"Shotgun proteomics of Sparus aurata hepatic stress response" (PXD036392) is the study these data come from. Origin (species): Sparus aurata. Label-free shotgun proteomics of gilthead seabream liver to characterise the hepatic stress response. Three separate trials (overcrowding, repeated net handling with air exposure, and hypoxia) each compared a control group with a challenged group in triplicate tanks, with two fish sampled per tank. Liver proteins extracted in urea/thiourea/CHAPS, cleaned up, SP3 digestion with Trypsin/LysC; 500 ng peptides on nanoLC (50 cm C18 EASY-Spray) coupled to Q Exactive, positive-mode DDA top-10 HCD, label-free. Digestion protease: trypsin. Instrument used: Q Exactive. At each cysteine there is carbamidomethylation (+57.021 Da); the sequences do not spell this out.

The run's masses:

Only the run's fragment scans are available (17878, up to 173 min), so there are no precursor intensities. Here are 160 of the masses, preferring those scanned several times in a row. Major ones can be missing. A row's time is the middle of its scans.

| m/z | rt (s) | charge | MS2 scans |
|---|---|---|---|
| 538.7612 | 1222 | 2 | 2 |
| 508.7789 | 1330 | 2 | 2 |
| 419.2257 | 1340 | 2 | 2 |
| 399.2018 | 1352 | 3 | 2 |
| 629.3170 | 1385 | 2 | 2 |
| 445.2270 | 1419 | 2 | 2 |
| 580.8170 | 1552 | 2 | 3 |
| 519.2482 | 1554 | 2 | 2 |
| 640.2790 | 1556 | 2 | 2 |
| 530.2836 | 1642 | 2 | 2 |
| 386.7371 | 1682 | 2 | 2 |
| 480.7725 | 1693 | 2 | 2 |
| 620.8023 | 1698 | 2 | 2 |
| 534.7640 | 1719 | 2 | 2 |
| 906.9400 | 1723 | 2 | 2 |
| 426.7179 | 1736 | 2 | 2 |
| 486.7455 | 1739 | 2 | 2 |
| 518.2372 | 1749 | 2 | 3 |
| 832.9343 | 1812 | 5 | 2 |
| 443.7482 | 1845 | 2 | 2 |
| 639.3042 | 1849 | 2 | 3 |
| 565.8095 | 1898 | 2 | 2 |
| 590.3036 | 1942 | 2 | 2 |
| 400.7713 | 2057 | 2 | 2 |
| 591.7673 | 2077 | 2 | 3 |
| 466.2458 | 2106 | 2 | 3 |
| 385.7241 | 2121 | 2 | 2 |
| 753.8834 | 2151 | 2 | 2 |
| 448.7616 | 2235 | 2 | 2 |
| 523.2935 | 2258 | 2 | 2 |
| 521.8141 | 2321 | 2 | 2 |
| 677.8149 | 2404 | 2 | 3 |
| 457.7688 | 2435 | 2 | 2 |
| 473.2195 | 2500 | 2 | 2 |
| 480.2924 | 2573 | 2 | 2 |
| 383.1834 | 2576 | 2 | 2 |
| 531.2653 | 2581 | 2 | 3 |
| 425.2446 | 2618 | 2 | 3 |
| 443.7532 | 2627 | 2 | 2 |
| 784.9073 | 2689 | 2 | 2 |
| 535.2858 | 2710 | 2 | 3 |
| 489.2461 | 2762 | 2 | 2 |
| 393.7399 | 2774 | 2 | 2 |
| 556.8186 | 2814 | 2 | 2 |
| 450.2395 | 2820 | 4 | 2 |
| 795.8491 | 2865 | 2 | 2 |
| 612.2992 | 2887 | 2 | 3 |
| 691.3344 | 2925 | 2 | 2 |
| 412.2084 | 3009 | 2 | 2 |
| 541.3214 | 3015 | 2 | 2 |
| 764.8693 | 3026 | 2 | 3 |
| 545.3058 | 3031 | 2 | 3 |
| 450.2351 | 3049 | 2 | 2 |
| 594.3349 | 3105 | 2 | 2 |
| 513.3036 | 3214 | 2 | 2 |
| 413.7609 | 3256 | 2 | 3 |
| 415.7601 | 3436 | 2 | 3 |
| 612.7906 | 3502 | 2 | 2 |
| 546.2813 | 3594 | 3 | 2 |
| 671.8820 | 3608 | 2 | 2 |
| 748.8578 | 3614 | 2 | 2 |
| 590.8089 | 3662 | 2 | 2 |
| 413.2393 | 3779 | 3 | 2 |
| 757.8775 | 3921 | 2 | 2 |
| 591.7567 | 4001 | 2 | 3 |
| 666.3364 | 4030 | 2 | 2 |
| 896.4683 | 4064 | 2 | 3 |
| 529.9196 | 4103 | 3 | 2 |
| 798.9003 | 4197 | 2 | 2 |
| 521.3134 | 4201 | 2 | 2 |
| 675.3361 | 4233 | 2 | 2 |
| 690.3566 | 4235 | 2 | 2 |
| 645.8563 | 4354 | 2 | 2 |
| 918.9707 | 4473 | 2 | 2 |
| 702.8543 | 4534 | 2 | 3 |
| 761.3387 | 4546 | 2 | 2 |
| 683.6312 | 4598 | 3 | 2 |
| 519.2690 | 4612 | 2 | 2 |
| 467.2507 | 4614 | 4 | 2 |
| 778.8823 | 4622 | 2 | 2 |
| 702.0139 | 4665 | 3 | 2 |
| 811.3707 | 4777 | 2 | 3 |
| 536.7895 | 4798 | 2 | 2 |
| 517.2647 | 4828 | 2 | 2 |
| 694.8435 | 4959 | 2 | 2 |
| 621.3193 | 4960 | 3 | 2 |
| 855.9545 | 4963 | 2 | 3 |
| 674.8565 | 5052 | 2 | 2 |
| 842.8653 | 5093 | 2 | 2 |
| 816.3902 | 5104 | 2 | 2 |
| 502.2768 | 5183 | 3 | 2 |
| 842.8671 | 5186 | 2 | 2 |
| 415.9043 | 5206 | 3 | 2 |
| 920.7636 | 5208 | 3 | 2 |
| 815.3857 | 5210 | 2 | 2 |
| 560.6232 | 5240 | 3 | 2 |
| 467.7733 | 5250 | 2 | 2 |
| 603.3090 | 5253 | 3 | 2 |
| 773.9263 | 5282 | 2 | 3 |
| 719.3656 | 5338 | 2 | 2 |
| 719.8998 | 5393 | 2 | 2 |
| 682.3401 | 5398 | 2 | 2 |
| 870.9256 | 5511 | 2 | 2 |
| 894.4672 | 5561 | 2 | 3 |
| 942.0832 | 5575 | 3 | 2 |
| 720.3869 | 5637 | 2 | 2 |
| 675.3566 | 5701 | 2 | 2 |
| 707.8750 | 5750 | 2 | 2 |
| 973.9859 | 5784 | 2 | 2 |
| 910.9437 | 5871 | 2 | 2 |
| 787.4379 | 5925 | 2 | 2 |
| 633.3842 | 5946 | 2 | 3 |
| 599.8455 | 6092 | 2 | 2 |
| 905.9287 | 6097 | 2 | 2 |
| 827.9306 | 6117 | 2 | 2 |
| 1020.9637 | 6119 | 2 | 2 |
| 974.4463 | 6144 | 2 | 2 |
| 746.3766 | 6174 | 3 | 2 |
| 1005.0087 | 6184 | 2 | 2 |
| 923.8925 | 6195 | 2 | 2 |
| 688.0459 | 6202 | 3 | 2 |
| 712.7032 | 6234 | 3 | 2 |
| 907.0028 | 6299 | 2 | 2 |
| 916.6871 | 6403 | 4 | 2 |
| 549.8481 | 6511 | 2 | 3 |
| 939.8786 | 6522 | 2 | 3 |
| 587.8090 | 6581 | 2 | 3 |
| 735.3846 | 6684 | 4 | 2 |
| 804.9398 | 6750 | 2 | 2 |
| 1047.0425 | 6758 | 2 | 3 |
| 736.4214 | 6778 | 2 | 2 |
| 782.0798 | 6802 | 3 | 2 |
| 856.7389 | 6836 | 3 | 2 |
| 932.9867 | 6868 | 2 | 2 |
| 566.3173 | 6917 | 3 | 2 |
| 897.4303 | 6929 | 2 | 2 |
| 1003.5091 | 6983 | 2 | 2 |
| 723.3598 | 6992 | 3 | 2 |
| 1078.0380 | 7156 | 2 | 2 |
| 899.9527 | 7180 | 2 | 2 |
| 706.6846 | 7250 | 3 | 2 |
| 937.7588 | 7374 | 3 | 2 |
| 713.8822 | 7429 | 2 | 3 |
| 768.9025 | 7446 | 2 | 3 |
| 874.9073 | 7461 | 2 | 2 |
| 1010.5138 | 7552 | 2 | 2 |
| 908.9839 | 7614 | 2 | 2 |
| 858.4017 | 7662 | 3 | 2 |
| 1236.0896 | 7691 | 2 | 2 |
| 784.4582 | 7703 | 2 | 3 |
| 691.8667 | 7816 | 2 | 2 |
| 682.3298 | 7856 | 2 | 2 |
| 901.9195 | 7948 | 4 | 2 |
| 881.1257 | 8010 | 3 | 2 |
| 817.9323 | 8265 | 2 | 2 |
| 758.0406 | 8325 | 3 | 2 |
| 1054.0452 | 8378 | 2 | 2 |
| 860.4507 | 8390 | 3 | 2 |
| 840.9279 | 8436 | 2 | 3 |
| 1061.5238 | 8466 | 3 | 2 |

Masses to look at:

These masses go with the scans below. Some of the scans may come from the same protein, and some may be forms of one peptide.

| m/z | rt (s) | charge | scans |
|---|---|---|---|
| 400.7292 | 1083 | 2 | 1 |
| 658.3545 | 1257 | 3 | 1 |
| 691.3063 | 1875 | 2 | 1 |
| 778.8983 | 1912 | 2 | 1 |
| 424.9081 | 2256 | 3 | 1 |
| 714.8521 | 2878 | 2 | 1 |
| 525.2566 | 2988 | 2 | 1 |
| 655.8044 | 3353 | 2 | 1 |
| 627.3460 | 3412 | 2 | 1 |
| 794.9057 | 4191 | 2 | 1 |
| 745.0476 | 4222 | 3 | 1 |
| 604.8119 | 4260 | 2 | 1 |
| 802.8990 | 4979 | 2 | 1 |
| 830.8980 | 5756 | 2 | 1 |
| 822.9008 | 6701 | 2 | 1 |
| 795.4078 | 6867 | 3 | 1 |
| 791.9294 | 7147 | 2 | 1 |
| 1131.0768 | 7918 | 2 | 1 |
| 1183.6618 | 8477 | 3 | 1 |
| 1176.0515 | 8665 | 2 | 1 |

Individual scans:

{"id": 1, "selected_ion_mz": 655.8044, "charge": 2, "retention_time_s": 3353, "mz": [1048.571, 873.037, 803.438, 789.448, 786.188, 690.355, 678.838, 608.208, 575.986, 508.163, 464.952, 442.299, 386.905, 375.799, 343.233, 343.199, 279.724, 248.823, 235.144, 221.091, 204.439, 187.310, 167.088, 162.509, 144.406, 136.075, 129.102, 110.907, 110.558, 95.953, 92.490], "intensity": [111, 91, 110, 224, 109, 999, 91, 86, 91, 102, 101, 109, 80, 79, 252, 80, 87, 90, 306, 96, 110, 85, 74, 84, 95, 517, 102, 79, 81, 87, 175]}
Hits:
- YGGDDIPASPYR (probable, 90%)
Source protein: Filamin B (FLNB, A0A671XU40)
Fragment ions:
ion	m/z
y6	690.355
imm Y	136.075
y7	803.438
b5	508.163
b2	221.091
Probable second peptide in the scan: VYSATPSYVPVK [z=2] - y3 343.233, y4 442.299, y7 789.448, y10 1048.571

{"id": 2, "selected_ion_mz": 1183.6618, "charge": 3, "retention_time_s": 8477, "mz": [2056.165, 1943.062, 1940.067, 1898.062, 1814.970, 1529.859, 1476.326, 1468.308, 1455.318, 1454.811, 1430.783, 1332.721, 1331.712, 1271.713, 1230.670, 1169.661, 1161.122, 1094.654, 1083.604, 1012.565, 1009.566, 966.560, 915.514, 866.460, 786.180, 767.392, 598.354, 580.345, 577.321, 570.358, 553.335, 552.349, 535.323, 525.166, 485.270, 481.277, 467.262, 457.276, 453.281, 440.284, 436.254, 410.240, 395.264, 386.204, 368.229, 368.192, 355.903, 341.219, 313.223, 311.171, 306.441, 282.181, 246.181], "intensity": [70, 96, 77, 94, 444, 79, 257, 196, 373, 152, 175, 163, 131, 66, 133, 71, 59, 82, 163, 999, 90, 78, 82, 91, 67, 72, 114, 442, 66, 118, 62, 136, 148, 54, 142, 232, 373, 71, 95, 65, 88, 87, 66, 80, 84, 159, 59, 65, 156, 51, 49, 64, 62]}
Hits:
- IGGIGTVPVGRVETGVLKPGMVVTFAPPQLTTEVK picked at isotope +1 (probable, 90%)
Source protein: Elongation factor 1-alpha (LOC115578802, A0A671YVJ2)
Fragment ions:
ion	m/z
y9	1012.565
y17	1814.970
b7-H2O	580.345
b6-H2O	481.277
y13	1430.783
y12 13C	1332.721
y10	1083.604
a4	313.223
y11	1230.670
y12	1331.712
a7	570.358
b7	598.354
y18	1943.062
int(PPQL)	436.254
y8	915.514
y14	1529.859
y19	2056.165
y5	577.321
b4	341.219
y2	246.181

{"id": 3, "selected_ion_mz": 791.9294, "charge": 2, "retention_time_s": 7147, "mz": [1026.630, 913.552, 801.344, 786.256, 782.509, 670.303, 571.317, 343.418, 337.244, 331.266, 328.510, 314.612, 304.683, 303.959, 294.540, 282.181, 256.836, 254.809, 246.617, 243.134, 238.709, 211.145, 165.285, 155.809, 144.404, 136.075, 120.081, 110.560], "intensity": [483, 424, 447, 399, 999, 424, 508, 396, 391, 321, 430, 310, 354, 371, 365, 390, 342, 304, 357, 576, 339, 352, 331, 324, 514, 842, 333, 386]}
Hits:
- TPDDQLMPIAIQLK (uncertain, 60%)
Source protein: Arachidonate 12-lipoxygenase, 12R-type-like (LOC115592157, A0A671WZH0), if the peptide is right
Fragment ions:
ion	m/z
y7	782.509
y9	1026.630
b7	801.344
b6	670.303
y8	913.552
int(PIA)	282.181

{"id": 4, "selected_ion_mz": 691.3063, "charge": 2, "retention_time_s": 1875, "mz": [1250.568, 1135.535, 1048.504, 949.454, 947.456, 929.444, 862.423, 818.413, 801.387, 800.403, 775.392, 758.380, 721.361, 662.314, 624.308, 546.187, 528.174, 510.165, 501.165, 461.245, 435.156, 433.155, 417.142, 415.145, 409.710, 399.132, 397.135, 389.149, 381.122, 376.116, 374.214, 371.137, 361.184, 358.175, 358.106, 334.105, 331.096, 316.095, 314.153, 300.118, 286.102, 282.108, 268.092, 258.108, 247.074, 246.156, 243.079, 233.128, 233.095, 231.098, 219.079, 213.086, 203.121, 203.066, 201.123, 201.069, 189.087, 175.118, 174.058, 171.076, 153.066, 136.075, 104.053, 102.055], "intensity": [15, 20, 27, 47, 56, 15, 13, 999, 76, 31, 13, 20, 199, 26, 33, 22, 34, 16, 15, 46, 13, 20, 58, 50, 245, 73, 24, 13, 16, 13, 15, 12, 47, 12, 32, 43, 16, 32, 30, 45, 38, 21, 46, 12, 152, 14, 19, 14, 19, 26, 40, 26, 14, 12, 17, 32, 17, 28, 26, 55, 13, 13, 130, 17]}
Hits:
- MDSTEPPYSQAR (secure, 99%)
Source protein: Elongation factor 1-alpha (LOC115578802, A0A671YVJ2)
Fragment ions:
ion	m/z
y7	818.413
y7++	409.710
y6	721.361
b2	247.074
imm M	104.053
y7-NH3	801.387
b4-H2O	417.142
y8	947.456
int(ST-H2O)	171.076
y6++	361.184
y4	461.245
b3	334.105
a2	219.079
y5	624.308
b3-H2O	316.095
y7-H2O	800.403
y1	175.118
y9	1048.504
int(TE)	231.098
int(TE-H2O)	213.086
b5-H2O	546.187
int(DSTE)	433.155
y10	1135.535
imm E	102.055
int(ST)	189.087
y3	374.214
y8-H2O	929.444
y11	1250.568
y2	246.156
imm Y	136.075
b4	435.156
int(DS)	203.066
int(PPY)	358.175

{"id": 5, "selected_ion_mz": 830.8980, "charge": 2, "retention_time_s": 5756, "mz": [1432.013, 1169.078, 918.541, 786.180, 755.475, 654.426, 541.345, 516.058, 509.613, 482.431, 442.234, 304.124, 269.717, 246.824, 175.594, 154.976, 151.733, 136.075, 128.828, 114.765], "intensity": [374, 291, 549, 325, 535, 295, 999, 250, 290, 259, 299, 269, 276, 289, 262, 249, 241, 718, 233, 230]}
Hits:
- STYEDM[Oxidation]YTLPVGIR (probable, 90%)
Source protein: Beta-glucuronidase (GUSB, A0A671TNR7)
Fragment ions:
ion	m/z
y5	541.345
imm Y	136.075
y8	918.541
y7	755.475
y6	654.426

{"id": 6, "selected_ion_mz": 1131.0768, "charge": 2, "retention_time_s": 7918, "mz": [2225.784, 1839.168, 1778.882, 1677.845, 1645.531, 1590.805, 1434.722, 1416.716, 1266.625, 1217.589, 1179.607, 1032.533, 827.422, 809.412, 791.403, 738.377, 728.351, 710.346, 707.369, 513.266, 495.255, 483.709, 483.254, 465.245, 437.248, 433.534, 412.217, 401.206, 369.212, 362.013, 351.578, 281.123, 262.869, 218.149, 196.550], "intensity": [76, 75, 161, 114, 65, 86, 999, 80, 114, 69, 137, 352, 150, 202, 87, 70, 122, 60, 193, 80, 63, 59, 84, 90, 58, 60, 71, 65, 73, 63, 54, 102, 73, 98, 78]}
Hits:
- ASGPGLTSGVPASFPVEFNIDAK (probable, 90%)
Source protein: Filamin B (FLNB, A0A671XU40)
Fragment ions:
ion	m/z
y13	1434.722
y9	1032.533
b10-H2O	809.412
y6	707.369
y17	1778.882
b10	827.422
y10	1179.607
b9	728.351
y16	1677.845
y11	1266.625
y2	218.149
b6-H2O	465.245
y15	1590.805
b6	483.254
int(PGLTSG)	513.266
y13-H2O	1416.716
int(PGLT)	369.212
b9-H2O	710.346

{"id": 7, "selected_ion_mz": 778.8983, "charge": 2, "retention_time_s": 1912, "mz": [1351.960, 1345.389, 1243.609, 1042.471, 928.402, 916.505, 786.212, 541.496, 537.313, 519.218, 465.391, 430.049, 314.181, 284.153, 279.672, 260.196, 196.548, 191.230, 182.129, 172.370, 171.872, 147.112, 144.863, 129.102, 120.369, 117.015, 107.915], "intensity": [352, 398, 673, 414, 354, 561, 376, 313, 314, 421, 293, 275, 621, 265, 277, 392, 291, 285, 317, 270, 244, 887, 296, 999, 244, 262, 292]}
Hits:
- KANPDDGTELQQLK (probable, 90%)
Source protein: Solute carrier family 2 member 2 (SLC2A2, A0A671YTL9)
Fragment ions:
ion	m/z
y1-H2O	129.102
y1	147.112
y11	1243.609
b3	314.181
y8	916.505
y2	260.196
b9	928.402
b2-H2O	182.129

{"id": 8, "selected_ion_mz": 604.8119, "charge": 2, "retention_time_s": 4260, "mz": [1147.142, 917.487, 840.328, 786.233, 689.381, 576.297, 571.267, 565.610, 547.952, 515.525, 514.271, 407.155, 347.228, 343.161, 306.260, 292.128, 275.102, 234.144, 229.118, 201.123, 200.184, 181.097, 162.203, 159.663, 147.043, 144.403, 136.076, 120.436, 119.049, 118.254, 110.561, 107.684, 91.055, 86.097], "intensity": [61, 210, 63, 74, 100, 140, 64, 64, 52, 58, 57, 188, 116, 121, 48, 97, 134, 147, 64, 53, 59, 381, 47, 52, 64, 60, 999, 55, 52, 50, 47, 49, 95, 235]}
Hits:
- YQDIINDISK (secure, 99%)
Source protein: IQ motif containing GTPase activating protein 2 (IQGAP2, A0A671TM12)
Fragment ions:
ion	m/z
imm Y	136.076
imm L/I	86.097
y8	917.487
b3	407.155
y2	234.144
y5	576.297
b2-NH3	275.102
int(IND)	343.161
y3	347.228
y6	689.381
b2	292.128
int(DI)	229.118
y9-H2O++	514.271
int(IS)	201.123

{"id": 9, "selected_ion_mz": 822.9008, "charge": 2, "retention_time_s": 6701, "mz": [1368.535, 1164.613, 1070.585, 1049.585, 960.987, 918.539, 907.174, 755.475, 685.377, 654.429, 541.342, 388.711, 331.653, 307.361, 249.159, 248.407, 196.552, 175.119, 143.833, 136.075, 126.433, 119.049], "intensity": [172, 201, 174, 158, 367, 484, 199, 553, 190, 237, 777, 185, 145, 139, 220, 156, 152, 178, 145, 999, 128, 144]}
Relative to scan 5, the neutral mass is about 15.99 Da lighter. Shared peaks include scan 5's y5, y6, y7 and y8.
Hits:
- STYEDMYTLPVGIR (secure, 99%)
Source protein: Beta-glucuronidase (GUSB, A0A671TNR7)
Fragment ions:
ion	m/z
imm Y	136.075
y5	541.342
y7	755.475
y8	918.539
y6	654.429
y10	1164.613
y1	175.119
y9	1049.585

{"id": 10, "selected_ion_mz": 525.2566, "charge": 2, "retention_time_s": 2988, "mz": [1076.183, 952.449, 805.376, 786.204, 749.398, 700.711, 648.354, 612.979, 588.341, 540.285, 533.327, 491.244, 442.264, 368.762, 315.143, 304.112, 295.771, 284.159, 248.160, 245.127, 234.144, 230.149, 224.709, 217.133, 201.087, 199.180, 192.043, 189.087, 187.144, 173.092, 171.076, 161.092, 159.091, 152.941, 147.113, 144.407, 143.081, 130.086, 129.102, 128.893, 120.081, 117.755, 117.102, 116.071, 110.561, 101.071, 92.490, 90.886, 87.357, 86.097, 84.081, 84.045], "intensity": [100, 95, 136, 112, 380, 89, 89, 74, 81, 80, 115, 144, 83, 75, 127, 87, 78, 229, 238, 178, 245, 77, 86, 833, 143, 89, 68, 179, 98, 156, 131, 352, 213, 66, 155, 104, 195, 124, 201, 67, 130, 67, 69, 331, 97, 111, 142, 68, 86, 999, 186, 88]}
Hits:
- PFWQNETK (secure, 99%)
Source protein: phosphoenolpyruvate carboxykinase (GTP) (LOC115570473, A0A671VLK4)
Fragment ions:
ion	m/z
a2	217.133
y2	248.160
imm W	159.091
y1-H2O	129.102
imm K-NH3	84.081
b2	245.127
y1	147.113
y4	491.244
y6	805.376
imm F	120.081
y1-NH3	130.086
imm Q	101.071
y7	952.449
imm E-H2O	84.045
y2-H2O	230.149

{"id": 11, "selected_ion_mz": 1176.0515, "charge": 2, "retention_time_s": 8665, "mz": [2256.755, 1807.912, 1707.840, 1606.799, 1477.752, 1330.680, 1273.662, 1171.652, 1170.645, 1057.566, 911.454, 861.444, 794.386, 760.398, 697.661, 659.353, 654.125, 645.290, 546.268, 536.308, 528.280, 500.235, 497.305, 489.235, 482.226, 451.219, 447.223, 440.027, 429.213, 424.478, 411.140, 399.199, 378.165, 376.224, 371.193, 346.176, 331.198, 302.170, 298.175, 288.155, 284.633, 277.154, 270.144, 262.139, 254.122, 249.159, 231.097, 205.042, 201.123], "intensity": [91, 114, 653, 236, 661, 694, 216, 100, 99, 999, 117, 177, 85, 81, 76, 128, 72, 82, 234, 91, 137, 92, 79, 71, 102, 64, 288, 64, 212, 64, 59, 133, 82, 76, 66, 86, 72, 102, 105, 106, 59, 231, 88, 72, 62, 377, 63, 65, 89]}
Hits: unassigned

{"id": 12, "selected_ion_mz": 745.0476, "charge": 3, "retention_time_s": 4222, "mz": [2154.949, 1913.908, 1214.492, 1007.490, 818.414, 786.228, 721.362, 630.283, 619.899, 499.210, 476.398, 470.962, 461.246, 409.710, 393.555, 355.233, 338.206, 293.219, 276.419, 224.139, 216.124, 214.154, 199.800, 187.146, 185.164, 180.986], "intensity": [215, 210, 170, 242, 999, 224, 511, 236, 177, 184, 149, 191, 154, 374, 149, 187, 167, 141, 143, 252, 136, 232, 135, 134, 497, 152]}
Relative to scan 4, the neutral mass is about 851.52 Da heavier. The peaks in common include scan 4's y4, y6, y7 and y7++.
Hits:
- QLIVGVNKMDSTEPPYSQAR (uncertain, 60%)
Source protein: Elongation factor 1-alpha (LOC115578802, A0A671YVJ2), if the peptide is right
Fragment ions:
ion	m/z
y7	818.414
y6	721.362
y7++	409.710
b2-H2O	224.139
a2	214.154
b3	355.233
b3-NH3	338.206
y4	461.246

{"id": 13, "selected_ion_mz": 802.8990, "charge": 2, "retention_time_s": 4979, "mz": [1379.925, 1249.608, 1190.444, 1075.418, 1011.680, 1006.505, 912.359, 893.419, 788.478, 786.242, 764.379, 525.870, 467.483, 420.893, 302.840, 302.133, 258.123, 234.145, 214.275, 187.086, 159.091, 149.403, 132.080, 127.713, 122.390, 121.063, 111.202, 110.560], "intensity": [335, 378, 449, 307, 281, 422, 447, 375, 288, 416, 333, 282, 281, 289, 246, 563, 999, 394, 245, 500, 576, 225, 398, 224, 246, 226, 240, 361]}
Hits:
- AWVNQLETATGEASK (probable, 90%)
Source protein: IQ motif containing GTPase activating protein 2 (IQGAP2, A0A671TM12)
Fragment ions:
ion	m/z
b2	258.123
imm W	159.091
int(ETA)	302.133
y10	1006.505
y2	234.145
y9	893.419
y8	764.379

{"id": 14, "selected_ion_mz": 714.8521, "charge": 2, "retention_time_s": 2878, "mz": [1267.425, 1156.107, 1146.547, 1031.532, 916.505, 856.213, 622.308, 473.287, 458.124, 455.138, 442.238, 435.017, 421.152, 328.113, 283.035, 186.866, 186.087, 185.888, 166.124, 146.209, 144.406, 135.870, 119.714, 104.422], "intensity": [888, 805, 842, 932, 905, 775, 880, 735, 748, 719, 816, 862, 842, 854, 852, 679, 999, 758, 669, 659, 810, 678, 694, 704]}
Hits:
- ANPDDGTELQQLK (probable, 90%)
Source protein: Solute carrier family 2 member 2 (SLC2A2, A0A671YTL9)
Fragment ions:
ion	m/z
b2	186.087
y9	1031.532
y8	916.505
y11++	622.308
int(PDD)	328.113
y10	1146.547

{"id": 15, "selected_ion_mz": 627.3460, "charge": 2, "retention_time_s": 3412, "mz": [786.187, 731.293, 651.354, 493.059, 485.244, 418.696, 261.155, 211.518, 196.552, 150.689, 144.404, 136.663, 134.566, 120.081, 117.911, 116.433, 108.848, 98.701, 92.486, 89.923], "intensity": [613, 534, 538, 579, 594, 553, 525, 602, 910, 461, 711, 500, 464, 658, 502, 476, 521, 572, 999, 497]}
Hits:
- ITLQDVVSHNK (uncertain, 60%)
Source protein: IQ motif containing GTPase activating protein 2 (IQGAP2, A0A671TM12), if the peptide is right
Fragment ions:
ion	m/z
y4	485.244
y2	261.155

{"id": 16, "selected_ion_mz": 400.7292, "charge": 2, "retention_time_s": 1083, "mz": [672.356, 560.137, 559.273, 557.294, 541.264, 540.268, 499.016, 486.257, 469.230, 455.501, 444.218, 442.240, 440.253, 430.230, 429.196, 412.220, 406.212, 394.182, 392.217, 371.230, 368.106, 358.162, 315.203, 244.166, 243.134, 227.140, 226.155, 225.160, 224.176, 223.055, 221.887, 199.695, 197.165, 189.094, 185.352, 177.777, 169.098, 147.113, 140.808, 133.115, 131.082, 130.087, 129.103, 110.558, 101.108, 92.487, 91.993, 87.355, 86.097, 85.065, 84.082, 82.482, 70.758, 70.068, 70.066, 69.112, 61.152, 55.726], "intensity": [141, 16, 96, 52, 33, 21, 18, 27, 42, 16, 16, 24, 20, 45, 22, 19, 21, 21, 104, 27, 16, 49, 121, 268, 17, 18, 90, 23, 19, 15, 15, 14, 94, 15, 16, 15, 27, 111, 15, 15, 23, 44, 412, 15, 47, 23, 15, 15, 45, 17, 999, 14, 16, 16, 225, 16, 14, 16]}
Hits:
- KLEDAPK (secure, 99%)
Source protein: Elongation factor 1-alpha (LOC115578802, A0A671YVJ2)
Fragment ions:
ion	m/z
imm K-NH3	84.082
y1-H2O	129.103
y2	244.166
imm P	70.066
y6	672.356
y3	315.203
y1	147.113
p-NH3++	392.217
y5	559.273
y2-H2O	226.155
b5	557.294
int(LED)	358.162
a1	101.108
imm L/I	86.097
y4	430.230
y1-NH3	130.087
b4-NH3	469.230
y5-H2O	541.264
b4	486.257
int(AP)	169.098
b3	371.230
b2-NH3	225.160
int(LEDA)	429.196
b5-NH3	540.268
y4-H2O	412.220
b2-H2O	224.176
y2-NH3	227.140
int(LE)	243.134

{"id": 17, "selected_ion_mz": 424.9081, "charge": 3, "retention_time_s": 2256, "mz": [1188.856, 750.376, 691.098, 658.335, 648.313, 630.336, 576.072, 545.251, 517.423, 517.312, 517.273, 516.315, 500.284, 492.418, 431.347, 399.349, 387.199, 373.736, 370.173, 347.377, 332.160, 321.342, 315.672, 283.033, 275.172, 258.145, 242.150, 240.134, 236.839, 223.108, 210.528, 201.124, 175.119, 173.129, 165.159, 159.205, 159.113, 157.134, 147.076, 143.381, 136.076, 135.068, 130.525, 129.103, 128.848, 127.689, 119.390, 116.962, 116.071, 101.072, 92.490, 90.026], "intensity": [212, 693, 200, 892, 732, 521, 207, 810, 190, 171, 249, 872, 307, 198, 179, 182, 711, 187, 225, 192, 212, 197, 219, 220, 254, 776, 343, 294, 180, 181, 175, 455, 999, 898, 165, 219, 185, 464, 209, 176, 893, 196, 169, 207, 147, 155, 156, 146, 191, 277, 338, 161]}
Hits: not identified

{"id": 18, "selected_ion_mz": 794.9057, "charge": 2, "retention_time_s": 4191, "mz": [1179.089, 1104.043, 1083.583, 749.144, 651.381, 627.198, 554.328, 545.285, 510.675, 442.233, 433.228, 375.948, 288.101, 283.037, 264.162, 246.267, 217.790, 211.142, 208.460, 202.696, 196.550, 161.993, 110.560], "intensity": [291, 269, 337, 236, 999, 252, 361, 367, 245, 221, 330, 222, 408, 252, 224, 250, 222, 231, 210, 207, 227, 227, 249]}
Hits:
- SMSLSPTYAPPPVNK (uncertain, 60%)
Source protein: Acyl-CoA-binding domain-containing protein 5 (ACBD5, A0A671WJU3), if the peptide is right
Fragment ions:
ion	m/z
y6	651.381
b3-H2O	288.101
y5	554.328
y10	1083.583

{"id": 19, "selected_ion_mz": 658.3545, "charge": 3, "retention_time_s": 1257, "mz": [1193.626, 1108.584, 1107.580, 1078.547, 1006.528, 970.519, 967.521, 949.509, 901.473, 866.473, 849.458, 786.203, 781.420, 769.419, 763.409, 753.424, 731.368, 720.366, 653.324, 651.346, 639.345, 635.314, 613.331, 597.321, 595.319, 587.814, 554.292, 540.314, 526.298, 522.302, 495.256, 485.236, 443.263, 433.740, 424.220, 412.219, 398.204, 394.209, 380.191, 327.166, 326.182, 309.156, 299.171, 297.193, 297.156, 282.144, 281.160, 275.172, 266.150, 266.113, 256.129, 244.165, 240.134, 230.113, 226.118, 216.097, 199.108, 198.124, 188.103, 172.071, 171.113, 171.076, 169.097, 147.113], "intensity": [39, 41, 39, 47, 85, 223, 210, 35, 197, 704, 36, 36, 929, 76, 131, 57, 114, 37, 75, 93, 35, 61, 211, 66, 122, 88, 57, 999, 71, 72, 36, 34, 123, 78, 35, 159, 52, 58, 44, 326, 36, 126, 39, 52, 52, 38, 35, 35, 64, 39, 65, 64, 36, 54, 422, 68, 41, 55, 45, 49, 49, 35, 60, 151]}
Hits:
- KPASAASPAPQTPTQPPAQK (secure, 99%)
Source protein: Translation initiation factor eIF2B subunit delta (EIF2B4, A0A671V5J2)
Fragment ions:
ion	m/z
y5	540.314
b9	781.420
y8	866.473
int(PQ)	226.118
int(PQT)	327.166
b7	613.331
y9	967.521
y1	147.113
b9-H2O	763.409
int(PQT-H2O)	309.156
y4	443.263
b7-H2O	595.319
y6-NH3	651.346
y11-H2O++	587.814
b11	1006.528
y8++	433.740
y7	769.419
int(PQTPTQ)	653.324
b6	526.298
int(PAS)	256.129
int(PAP)	266.150
int(PA)	169.097
int(PAPQ)	394.209
a9	753.424
b12++	554.292
int(PQ-CO)	198.124
int(QT)	230.113
b3	297.193
int(APQ)	297.156
int(APQT)	398.204
int(TP-CO)	171.113
y10-NH3	1078.547
int(TP)	199.108
b12 13C	1108.584
b12	1107.580
b11-NH3++	495.256
y9-H2O	949.509
y2	275.172
int(PQTP)	424.220
int(PASAAS)	485.236

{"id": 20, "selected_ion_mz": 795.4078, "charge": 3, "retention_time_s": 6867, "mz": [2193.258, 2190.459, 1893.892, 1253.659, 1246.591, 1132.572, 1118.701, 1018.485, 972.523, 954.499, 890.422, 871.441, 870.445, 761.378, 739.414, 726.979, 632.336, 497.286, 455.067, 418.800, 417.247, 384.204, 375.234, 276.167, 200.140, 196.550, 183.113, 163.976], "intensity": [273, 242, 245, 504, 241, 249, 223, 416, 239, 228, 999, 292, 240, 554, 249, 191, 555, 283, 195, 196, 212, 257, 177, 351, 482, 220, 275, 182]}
Hits:
- FVHLLEQSALDLQEEQEVTR (secure, 99%)
Source protein: IQ motif containing GTPase activating protein 2 (IQGAP2, A0A671TM12)
Fragment ions:
ion	m/z
y7	890.422
y5	632.336
y6	761.378
b11	1253.659
y8	1018.485
y2	276.167
b4	497.286
b3	384.204
b6	739.414
y10	1246.591
b8	954.499
y3	375.234

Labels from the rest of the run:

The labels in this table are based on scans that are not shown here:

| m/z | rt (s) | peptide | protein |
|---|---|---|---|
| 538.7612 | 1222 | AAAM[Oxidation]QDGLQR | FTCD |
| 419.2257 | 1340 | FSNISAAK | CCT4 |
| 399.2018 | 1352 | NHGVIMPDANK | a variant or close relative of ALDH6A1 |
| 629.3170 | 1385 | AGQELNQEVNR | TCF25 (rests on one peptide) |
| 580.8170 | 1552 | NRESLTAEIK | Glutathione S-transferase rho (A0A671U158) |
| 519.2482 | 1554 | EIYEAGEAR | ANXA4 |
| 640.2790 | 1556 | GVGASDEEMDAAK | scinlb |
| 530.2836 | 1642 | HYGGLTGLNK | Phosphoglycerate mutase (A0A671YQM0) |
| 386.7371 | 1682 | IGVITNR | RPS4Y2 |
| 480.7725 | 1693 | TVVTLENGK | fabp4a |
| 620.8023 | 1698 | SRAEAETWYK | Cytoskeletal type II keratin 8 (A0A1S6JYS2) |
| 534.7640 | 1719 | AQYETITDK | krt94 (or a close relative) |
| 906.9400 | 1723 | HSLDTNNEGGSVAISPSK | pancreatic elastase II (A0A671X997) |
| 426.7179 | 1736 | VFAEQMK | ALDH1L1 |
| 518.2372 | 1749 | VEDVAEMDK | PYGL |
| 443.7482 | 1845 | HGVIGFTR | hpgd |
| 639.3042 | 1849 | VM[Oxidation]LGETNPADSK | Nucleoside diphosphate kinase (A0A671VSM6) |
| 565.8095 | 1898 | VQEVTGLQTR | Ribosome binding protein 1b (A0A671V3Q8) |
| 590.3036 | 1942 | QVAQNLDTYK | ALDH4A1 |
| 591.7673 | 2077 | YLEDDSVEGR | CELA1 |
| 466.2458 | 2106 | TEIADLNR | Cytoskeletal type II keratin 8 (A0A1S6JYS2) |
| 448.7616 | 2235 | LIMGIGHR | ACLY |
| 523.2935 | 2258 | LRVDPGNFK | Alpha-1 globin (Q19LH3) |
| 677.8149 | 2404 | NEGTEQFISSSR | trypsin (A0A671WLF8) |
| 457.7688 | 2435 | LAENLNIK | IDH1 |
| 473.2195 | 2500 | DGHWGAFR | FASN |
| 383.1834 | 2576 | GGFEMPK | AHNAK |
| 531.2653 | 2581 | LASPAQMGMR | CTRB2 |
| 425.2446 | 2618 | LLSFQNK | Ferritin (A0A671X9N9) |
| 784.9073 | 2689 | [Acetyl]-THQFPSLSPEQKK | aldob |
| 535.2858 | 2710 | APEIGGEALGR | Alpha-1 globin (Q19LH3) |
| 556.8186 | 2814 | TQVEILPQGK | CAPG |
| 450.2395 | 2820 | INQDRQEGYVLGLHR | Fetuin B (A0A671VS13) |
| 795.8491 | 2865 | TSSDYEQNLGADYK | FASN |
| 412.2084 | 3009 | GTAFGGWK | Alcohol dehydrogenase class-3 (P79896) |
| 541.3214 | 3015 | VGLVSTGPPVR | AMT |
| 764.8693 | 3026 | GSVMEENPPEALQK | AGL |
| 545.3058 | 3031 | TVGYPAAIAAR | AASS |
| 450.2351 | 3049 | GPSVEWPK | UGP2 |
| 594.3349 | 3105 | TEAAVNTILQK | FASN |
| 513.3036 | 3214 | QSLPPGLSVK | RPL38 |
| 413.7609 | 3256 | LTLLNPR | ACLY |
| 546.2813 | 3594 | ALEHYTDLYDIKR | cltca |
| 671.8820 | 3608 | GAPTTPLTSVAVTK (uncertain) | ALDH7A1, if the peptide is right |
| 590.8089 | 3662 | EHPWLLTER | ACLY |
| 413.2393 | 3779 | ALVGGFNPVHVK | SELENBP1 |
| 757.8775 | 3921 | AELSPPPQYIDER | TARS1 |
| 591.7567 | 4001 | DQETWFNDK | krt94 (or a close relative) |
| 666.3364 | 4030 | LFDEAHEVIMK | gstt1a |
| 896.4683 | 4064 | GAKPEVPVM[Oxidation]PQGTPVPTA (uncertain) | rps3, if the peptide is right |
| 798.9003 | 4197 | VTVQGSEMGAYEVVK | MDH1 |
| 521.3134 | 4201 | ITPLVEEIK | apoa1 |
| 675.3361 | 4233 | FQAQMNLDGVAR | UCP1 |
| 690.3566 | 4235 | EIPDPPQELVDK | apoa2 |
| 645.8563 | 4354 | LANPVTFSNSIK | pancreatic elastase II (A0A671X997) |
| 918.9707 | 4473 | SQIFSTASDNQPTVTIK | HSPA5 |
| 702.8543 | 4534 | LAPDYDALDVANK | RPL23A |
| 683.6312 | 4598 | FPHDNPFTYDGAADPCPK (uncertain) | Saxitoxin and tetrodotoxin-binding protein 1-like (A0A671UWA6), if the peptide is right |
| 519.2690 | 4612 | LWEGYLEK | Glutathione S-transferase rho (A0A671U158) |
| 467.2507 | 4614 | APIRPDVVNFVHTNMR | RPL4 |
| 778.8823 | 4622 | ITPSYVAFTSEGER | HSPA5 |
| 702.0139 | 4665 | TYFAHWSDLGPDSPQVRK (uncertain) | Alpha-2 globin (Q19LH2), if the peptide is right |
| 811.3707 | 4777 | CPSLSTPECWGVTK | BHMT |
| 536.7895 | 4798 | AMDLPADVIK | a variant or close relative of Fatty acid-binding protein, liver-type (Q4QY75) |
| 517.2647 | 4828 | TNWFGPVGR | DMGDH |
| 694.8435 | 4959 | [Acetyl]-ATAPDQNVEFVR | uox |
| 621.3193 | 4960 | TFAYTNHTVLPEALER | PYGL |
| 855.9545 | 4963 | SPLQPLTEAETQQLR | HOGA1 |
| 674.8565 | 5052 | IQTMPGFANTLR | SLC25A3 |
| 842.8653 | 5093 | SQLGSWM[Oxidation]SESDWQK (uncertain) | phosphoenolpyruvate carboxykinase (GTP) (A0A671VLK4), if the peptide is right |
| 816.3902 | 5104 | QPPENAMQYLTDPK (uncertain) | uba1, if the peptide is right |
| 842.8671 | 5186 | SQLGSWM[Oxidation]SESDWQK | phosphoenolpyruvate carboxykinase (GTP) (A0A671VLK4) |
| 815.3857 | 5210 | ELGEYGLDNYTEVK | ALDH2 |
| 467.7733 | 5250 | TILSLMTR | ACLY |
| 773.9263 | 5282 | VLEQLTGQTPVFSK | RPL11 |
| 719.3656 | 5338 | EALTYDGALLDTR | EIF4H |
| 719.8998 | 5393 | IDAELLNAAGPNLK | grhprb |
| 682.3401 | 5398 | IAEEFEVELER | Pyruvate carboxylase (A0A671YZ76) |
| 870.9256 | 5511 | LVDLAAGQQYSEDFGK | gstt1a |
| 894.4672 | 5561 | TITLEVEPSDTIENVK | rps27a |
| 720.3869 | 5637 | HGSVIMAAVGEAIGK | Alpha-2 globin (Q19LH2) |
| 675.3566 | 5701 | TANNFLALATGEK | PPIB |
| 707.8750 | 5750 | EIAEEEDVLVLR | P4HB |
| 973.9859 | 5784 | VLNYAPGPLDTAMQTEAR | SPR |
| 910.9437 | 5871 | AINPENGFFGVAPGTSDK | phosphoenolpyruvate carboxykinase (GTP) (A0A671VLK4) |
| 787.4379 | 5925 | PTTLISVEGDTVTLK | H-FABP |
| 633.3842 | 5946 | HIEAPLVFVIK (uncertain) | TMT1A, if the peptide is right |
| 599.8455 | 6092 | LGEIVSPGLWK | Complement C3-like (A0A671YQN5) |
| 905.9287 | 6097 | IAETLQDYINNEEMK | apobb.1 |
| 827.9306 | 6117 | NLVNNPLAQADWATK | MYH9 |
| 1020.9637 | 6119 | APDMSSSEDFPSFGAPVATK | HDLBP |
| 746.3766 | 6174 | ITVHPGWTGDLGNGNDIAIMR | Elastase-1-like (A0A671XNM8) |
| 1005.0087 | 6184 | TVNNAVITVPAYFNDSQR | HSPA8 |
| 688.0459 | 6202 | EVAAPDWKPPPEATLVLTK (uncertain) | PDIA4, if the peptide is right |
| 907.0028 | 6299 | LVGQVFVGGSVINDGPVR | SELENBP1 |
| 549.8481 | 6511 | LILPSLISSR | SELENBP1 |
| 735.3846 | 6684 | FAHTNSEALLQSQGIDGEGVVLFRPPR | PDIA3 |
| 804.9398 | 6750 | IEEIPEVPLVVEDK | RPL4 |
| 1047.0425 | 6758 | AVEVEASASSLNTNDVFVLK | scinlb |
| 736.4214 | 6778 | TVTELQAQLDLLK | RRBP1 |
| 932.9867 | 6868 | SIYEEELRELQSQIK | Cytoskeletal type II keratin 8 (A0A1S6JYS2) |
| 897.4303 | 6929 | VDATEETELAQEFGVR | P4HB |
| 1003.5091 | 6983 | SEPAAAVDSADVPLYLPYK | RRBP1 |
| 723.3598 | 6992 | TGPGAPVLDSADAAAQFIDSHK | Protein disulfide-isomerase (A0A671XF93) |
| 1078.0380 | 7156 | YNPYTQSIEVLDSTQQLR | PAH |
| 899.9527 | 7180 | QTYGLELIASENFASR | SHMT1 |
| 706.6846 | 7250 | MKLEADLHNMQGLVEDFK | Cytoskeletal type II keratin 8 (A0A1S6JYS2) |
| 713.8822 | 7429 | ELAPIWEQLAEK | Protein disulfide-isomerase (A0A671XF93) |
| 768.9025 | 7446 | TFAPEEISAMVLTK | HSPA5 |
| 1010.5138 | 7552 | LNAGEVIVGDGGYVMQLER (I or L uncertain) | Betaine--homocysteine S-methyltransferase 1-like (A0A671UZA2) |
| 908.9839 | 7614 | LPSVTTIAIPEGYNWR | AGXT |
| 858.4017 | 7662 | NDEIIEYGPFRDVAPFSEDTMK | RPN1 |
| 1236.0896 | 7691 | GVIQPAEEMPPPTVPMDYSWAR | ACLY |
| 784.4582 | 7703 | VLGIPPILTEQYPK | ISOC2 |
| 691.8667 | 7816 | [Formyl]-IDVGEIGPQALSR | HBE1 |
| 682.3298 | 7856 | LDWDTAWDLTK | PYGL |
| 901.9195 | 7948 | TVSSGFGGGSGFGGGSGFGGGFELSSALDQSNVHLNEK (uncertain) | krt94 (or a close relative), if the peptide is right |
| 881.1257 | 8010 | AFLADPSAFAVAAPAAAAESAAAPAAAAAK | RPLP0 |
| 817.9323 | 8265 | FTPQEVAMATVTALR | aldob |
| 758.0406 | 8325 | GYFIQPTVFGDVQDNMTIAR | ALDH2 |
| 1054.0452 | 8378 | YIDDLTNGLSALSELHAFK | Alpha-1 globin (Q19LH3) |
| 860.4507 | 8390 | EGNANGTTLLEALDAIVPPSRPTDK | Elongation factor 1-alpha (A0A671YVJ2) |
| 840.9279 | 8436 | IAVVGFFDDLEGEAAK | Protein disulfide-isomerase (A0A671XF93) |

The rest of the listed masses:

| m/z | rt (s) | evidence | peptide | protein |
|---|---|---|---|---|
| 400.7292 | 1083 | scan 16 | KLEDAPK | Elongation factor 1-alpha (A0A671YVJ2) |
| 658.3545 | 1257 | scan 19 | KPASAASPAPQTPTQPPAQK | EIF2B4 |
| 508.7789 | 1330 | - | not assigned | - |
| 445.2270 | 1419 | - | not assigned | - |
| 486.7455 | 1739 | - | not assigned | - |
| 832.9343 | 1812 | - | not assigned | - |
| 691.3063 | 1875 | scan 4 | MDSTEPPYSQAR | Elongation factor 1-alpha (A0A671YVJ2) |
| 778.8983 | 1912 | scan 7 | KANPDDGTELQQLK | SLC2A2 |
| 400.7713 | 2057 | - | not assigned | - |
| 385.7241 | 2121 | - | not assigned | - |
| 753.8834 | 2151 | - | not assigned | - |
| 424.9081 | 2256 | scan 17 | not assigned | - |
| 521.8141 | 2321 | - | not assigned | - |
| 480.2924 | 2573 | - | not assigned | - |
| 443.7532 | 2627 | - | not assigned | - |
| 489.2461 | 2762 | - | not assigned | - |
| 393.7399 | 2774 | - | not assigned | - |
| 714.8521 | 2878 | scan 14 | ANPDDGTELQQLK | SLC2A2 |
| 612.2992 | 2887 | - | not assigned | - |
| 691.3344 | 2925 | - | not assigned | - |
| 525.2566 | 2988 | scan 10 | PFWQNETK | phosphoenolpyruvate carboxykinase (GTP) (A0A671VLK4) |
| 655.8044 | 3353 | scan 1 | YGGDDIPASPYR | FLNB |
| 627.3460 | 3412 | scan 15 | ITLQDVVSHNK (uncertain) | IQGAP2, if the peptide is right |
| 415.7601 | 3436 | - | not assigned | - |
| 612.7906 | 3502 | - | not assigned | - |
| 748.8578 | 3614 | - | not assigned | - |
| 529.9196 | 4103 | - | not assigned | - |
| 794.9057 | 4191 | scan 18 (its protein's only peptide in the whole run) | SMSLSPTYAPPPVNK (uncertain) | ACBD5, if the peptide is right (rests on one peptide) |
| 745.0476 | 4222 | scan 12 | QLIVGVNKMDSTEPPYSQAR (uncertain) | Elongation factor 1-alpha (A0A671YVJ2), if the peptide is right |
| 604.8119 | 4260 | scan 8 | YQDIINDISK | IQGAP2 |
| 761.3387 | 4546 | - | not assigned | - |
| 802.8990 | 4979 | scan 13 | AWVNQLETATGEASK | IQGAP2 |
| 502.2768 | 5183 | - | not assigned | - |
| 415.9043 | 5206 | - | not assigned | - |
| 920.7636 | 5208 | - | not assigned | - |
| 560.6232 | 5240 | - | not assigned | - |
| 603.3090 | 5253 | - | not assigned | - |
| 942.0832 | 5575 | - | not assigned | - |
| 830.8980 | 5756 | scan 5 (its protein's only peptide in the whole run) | STYEDM[Oxidation]YTLPVGIR | GUSB (rests on one peptide) |
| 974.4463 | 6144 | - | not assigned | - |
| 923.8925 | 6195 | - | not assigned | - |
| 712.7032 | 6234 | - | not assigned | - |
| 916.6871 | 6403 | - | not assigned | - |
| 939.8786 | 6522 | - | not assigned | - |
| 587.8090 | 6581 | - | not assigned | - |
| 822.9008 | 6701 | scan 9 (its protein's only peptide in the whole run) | STYEDMYTLPVGIR | GUSB (rests on one peptide) |
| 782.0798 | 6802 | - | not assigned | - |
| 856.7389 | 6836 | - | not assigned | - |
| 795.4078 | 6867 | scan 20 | FVHLLEQSALDLQEEQEVTR | IQGAP2 |
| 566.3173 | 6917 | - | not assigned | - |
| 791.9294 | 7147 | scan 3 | TPDDQLMPIAIQLK (uncertain) | Arachidonate 12-lipoxygenase, 12R-type-like (A0A671WZH0), if the peptide is right |
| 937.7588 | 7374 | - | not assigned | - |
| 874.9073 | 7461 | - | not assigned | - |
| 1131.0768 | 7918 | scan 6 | ASGPGLTSGVPASFPVEFNIDAK | FLNB |
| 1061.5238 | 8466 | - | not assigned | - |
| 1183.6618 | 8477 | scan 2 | IGGIGTVPVGRVETGVLKPGMVVTFAPPQLTTEVK picked at isotope +1 | Elongation factor 1-alpha (A0A671YVJ2) |
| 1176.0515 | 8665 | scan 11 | not assigned | - |

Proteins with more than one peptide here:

- Scans 1 and 6: 2 peptides of Filamin B (FLNB, A0A671XU40). These scans cover residues 1519-1541 and 1590-1601 of its 2605 residues.
- Scans 2, 4 and 16: 3 peptides of Elongation factor 1-alpha (LOC115578802, A0A671YVJ2). These scans cover residues 155-166, 256-290 and 386-392 of its 462 residues. Scan 12 may belong here too.
- Scans 7 and 14: 2 peptides of Solute carrier family 2 member 2 (SLC2A2, A0A671YTL9). These scans cover residues 508-521 of its 526 residues.
- Scans 8, 13 and 20: 3 peptides of IQ motif containing GTPase activating protein 2 (IQGAP2, A0A671TM12). These scans cover residues 875-894, 1099-1113 and 1482-1491 of its 1662 residues. Scan 15 may belong here too.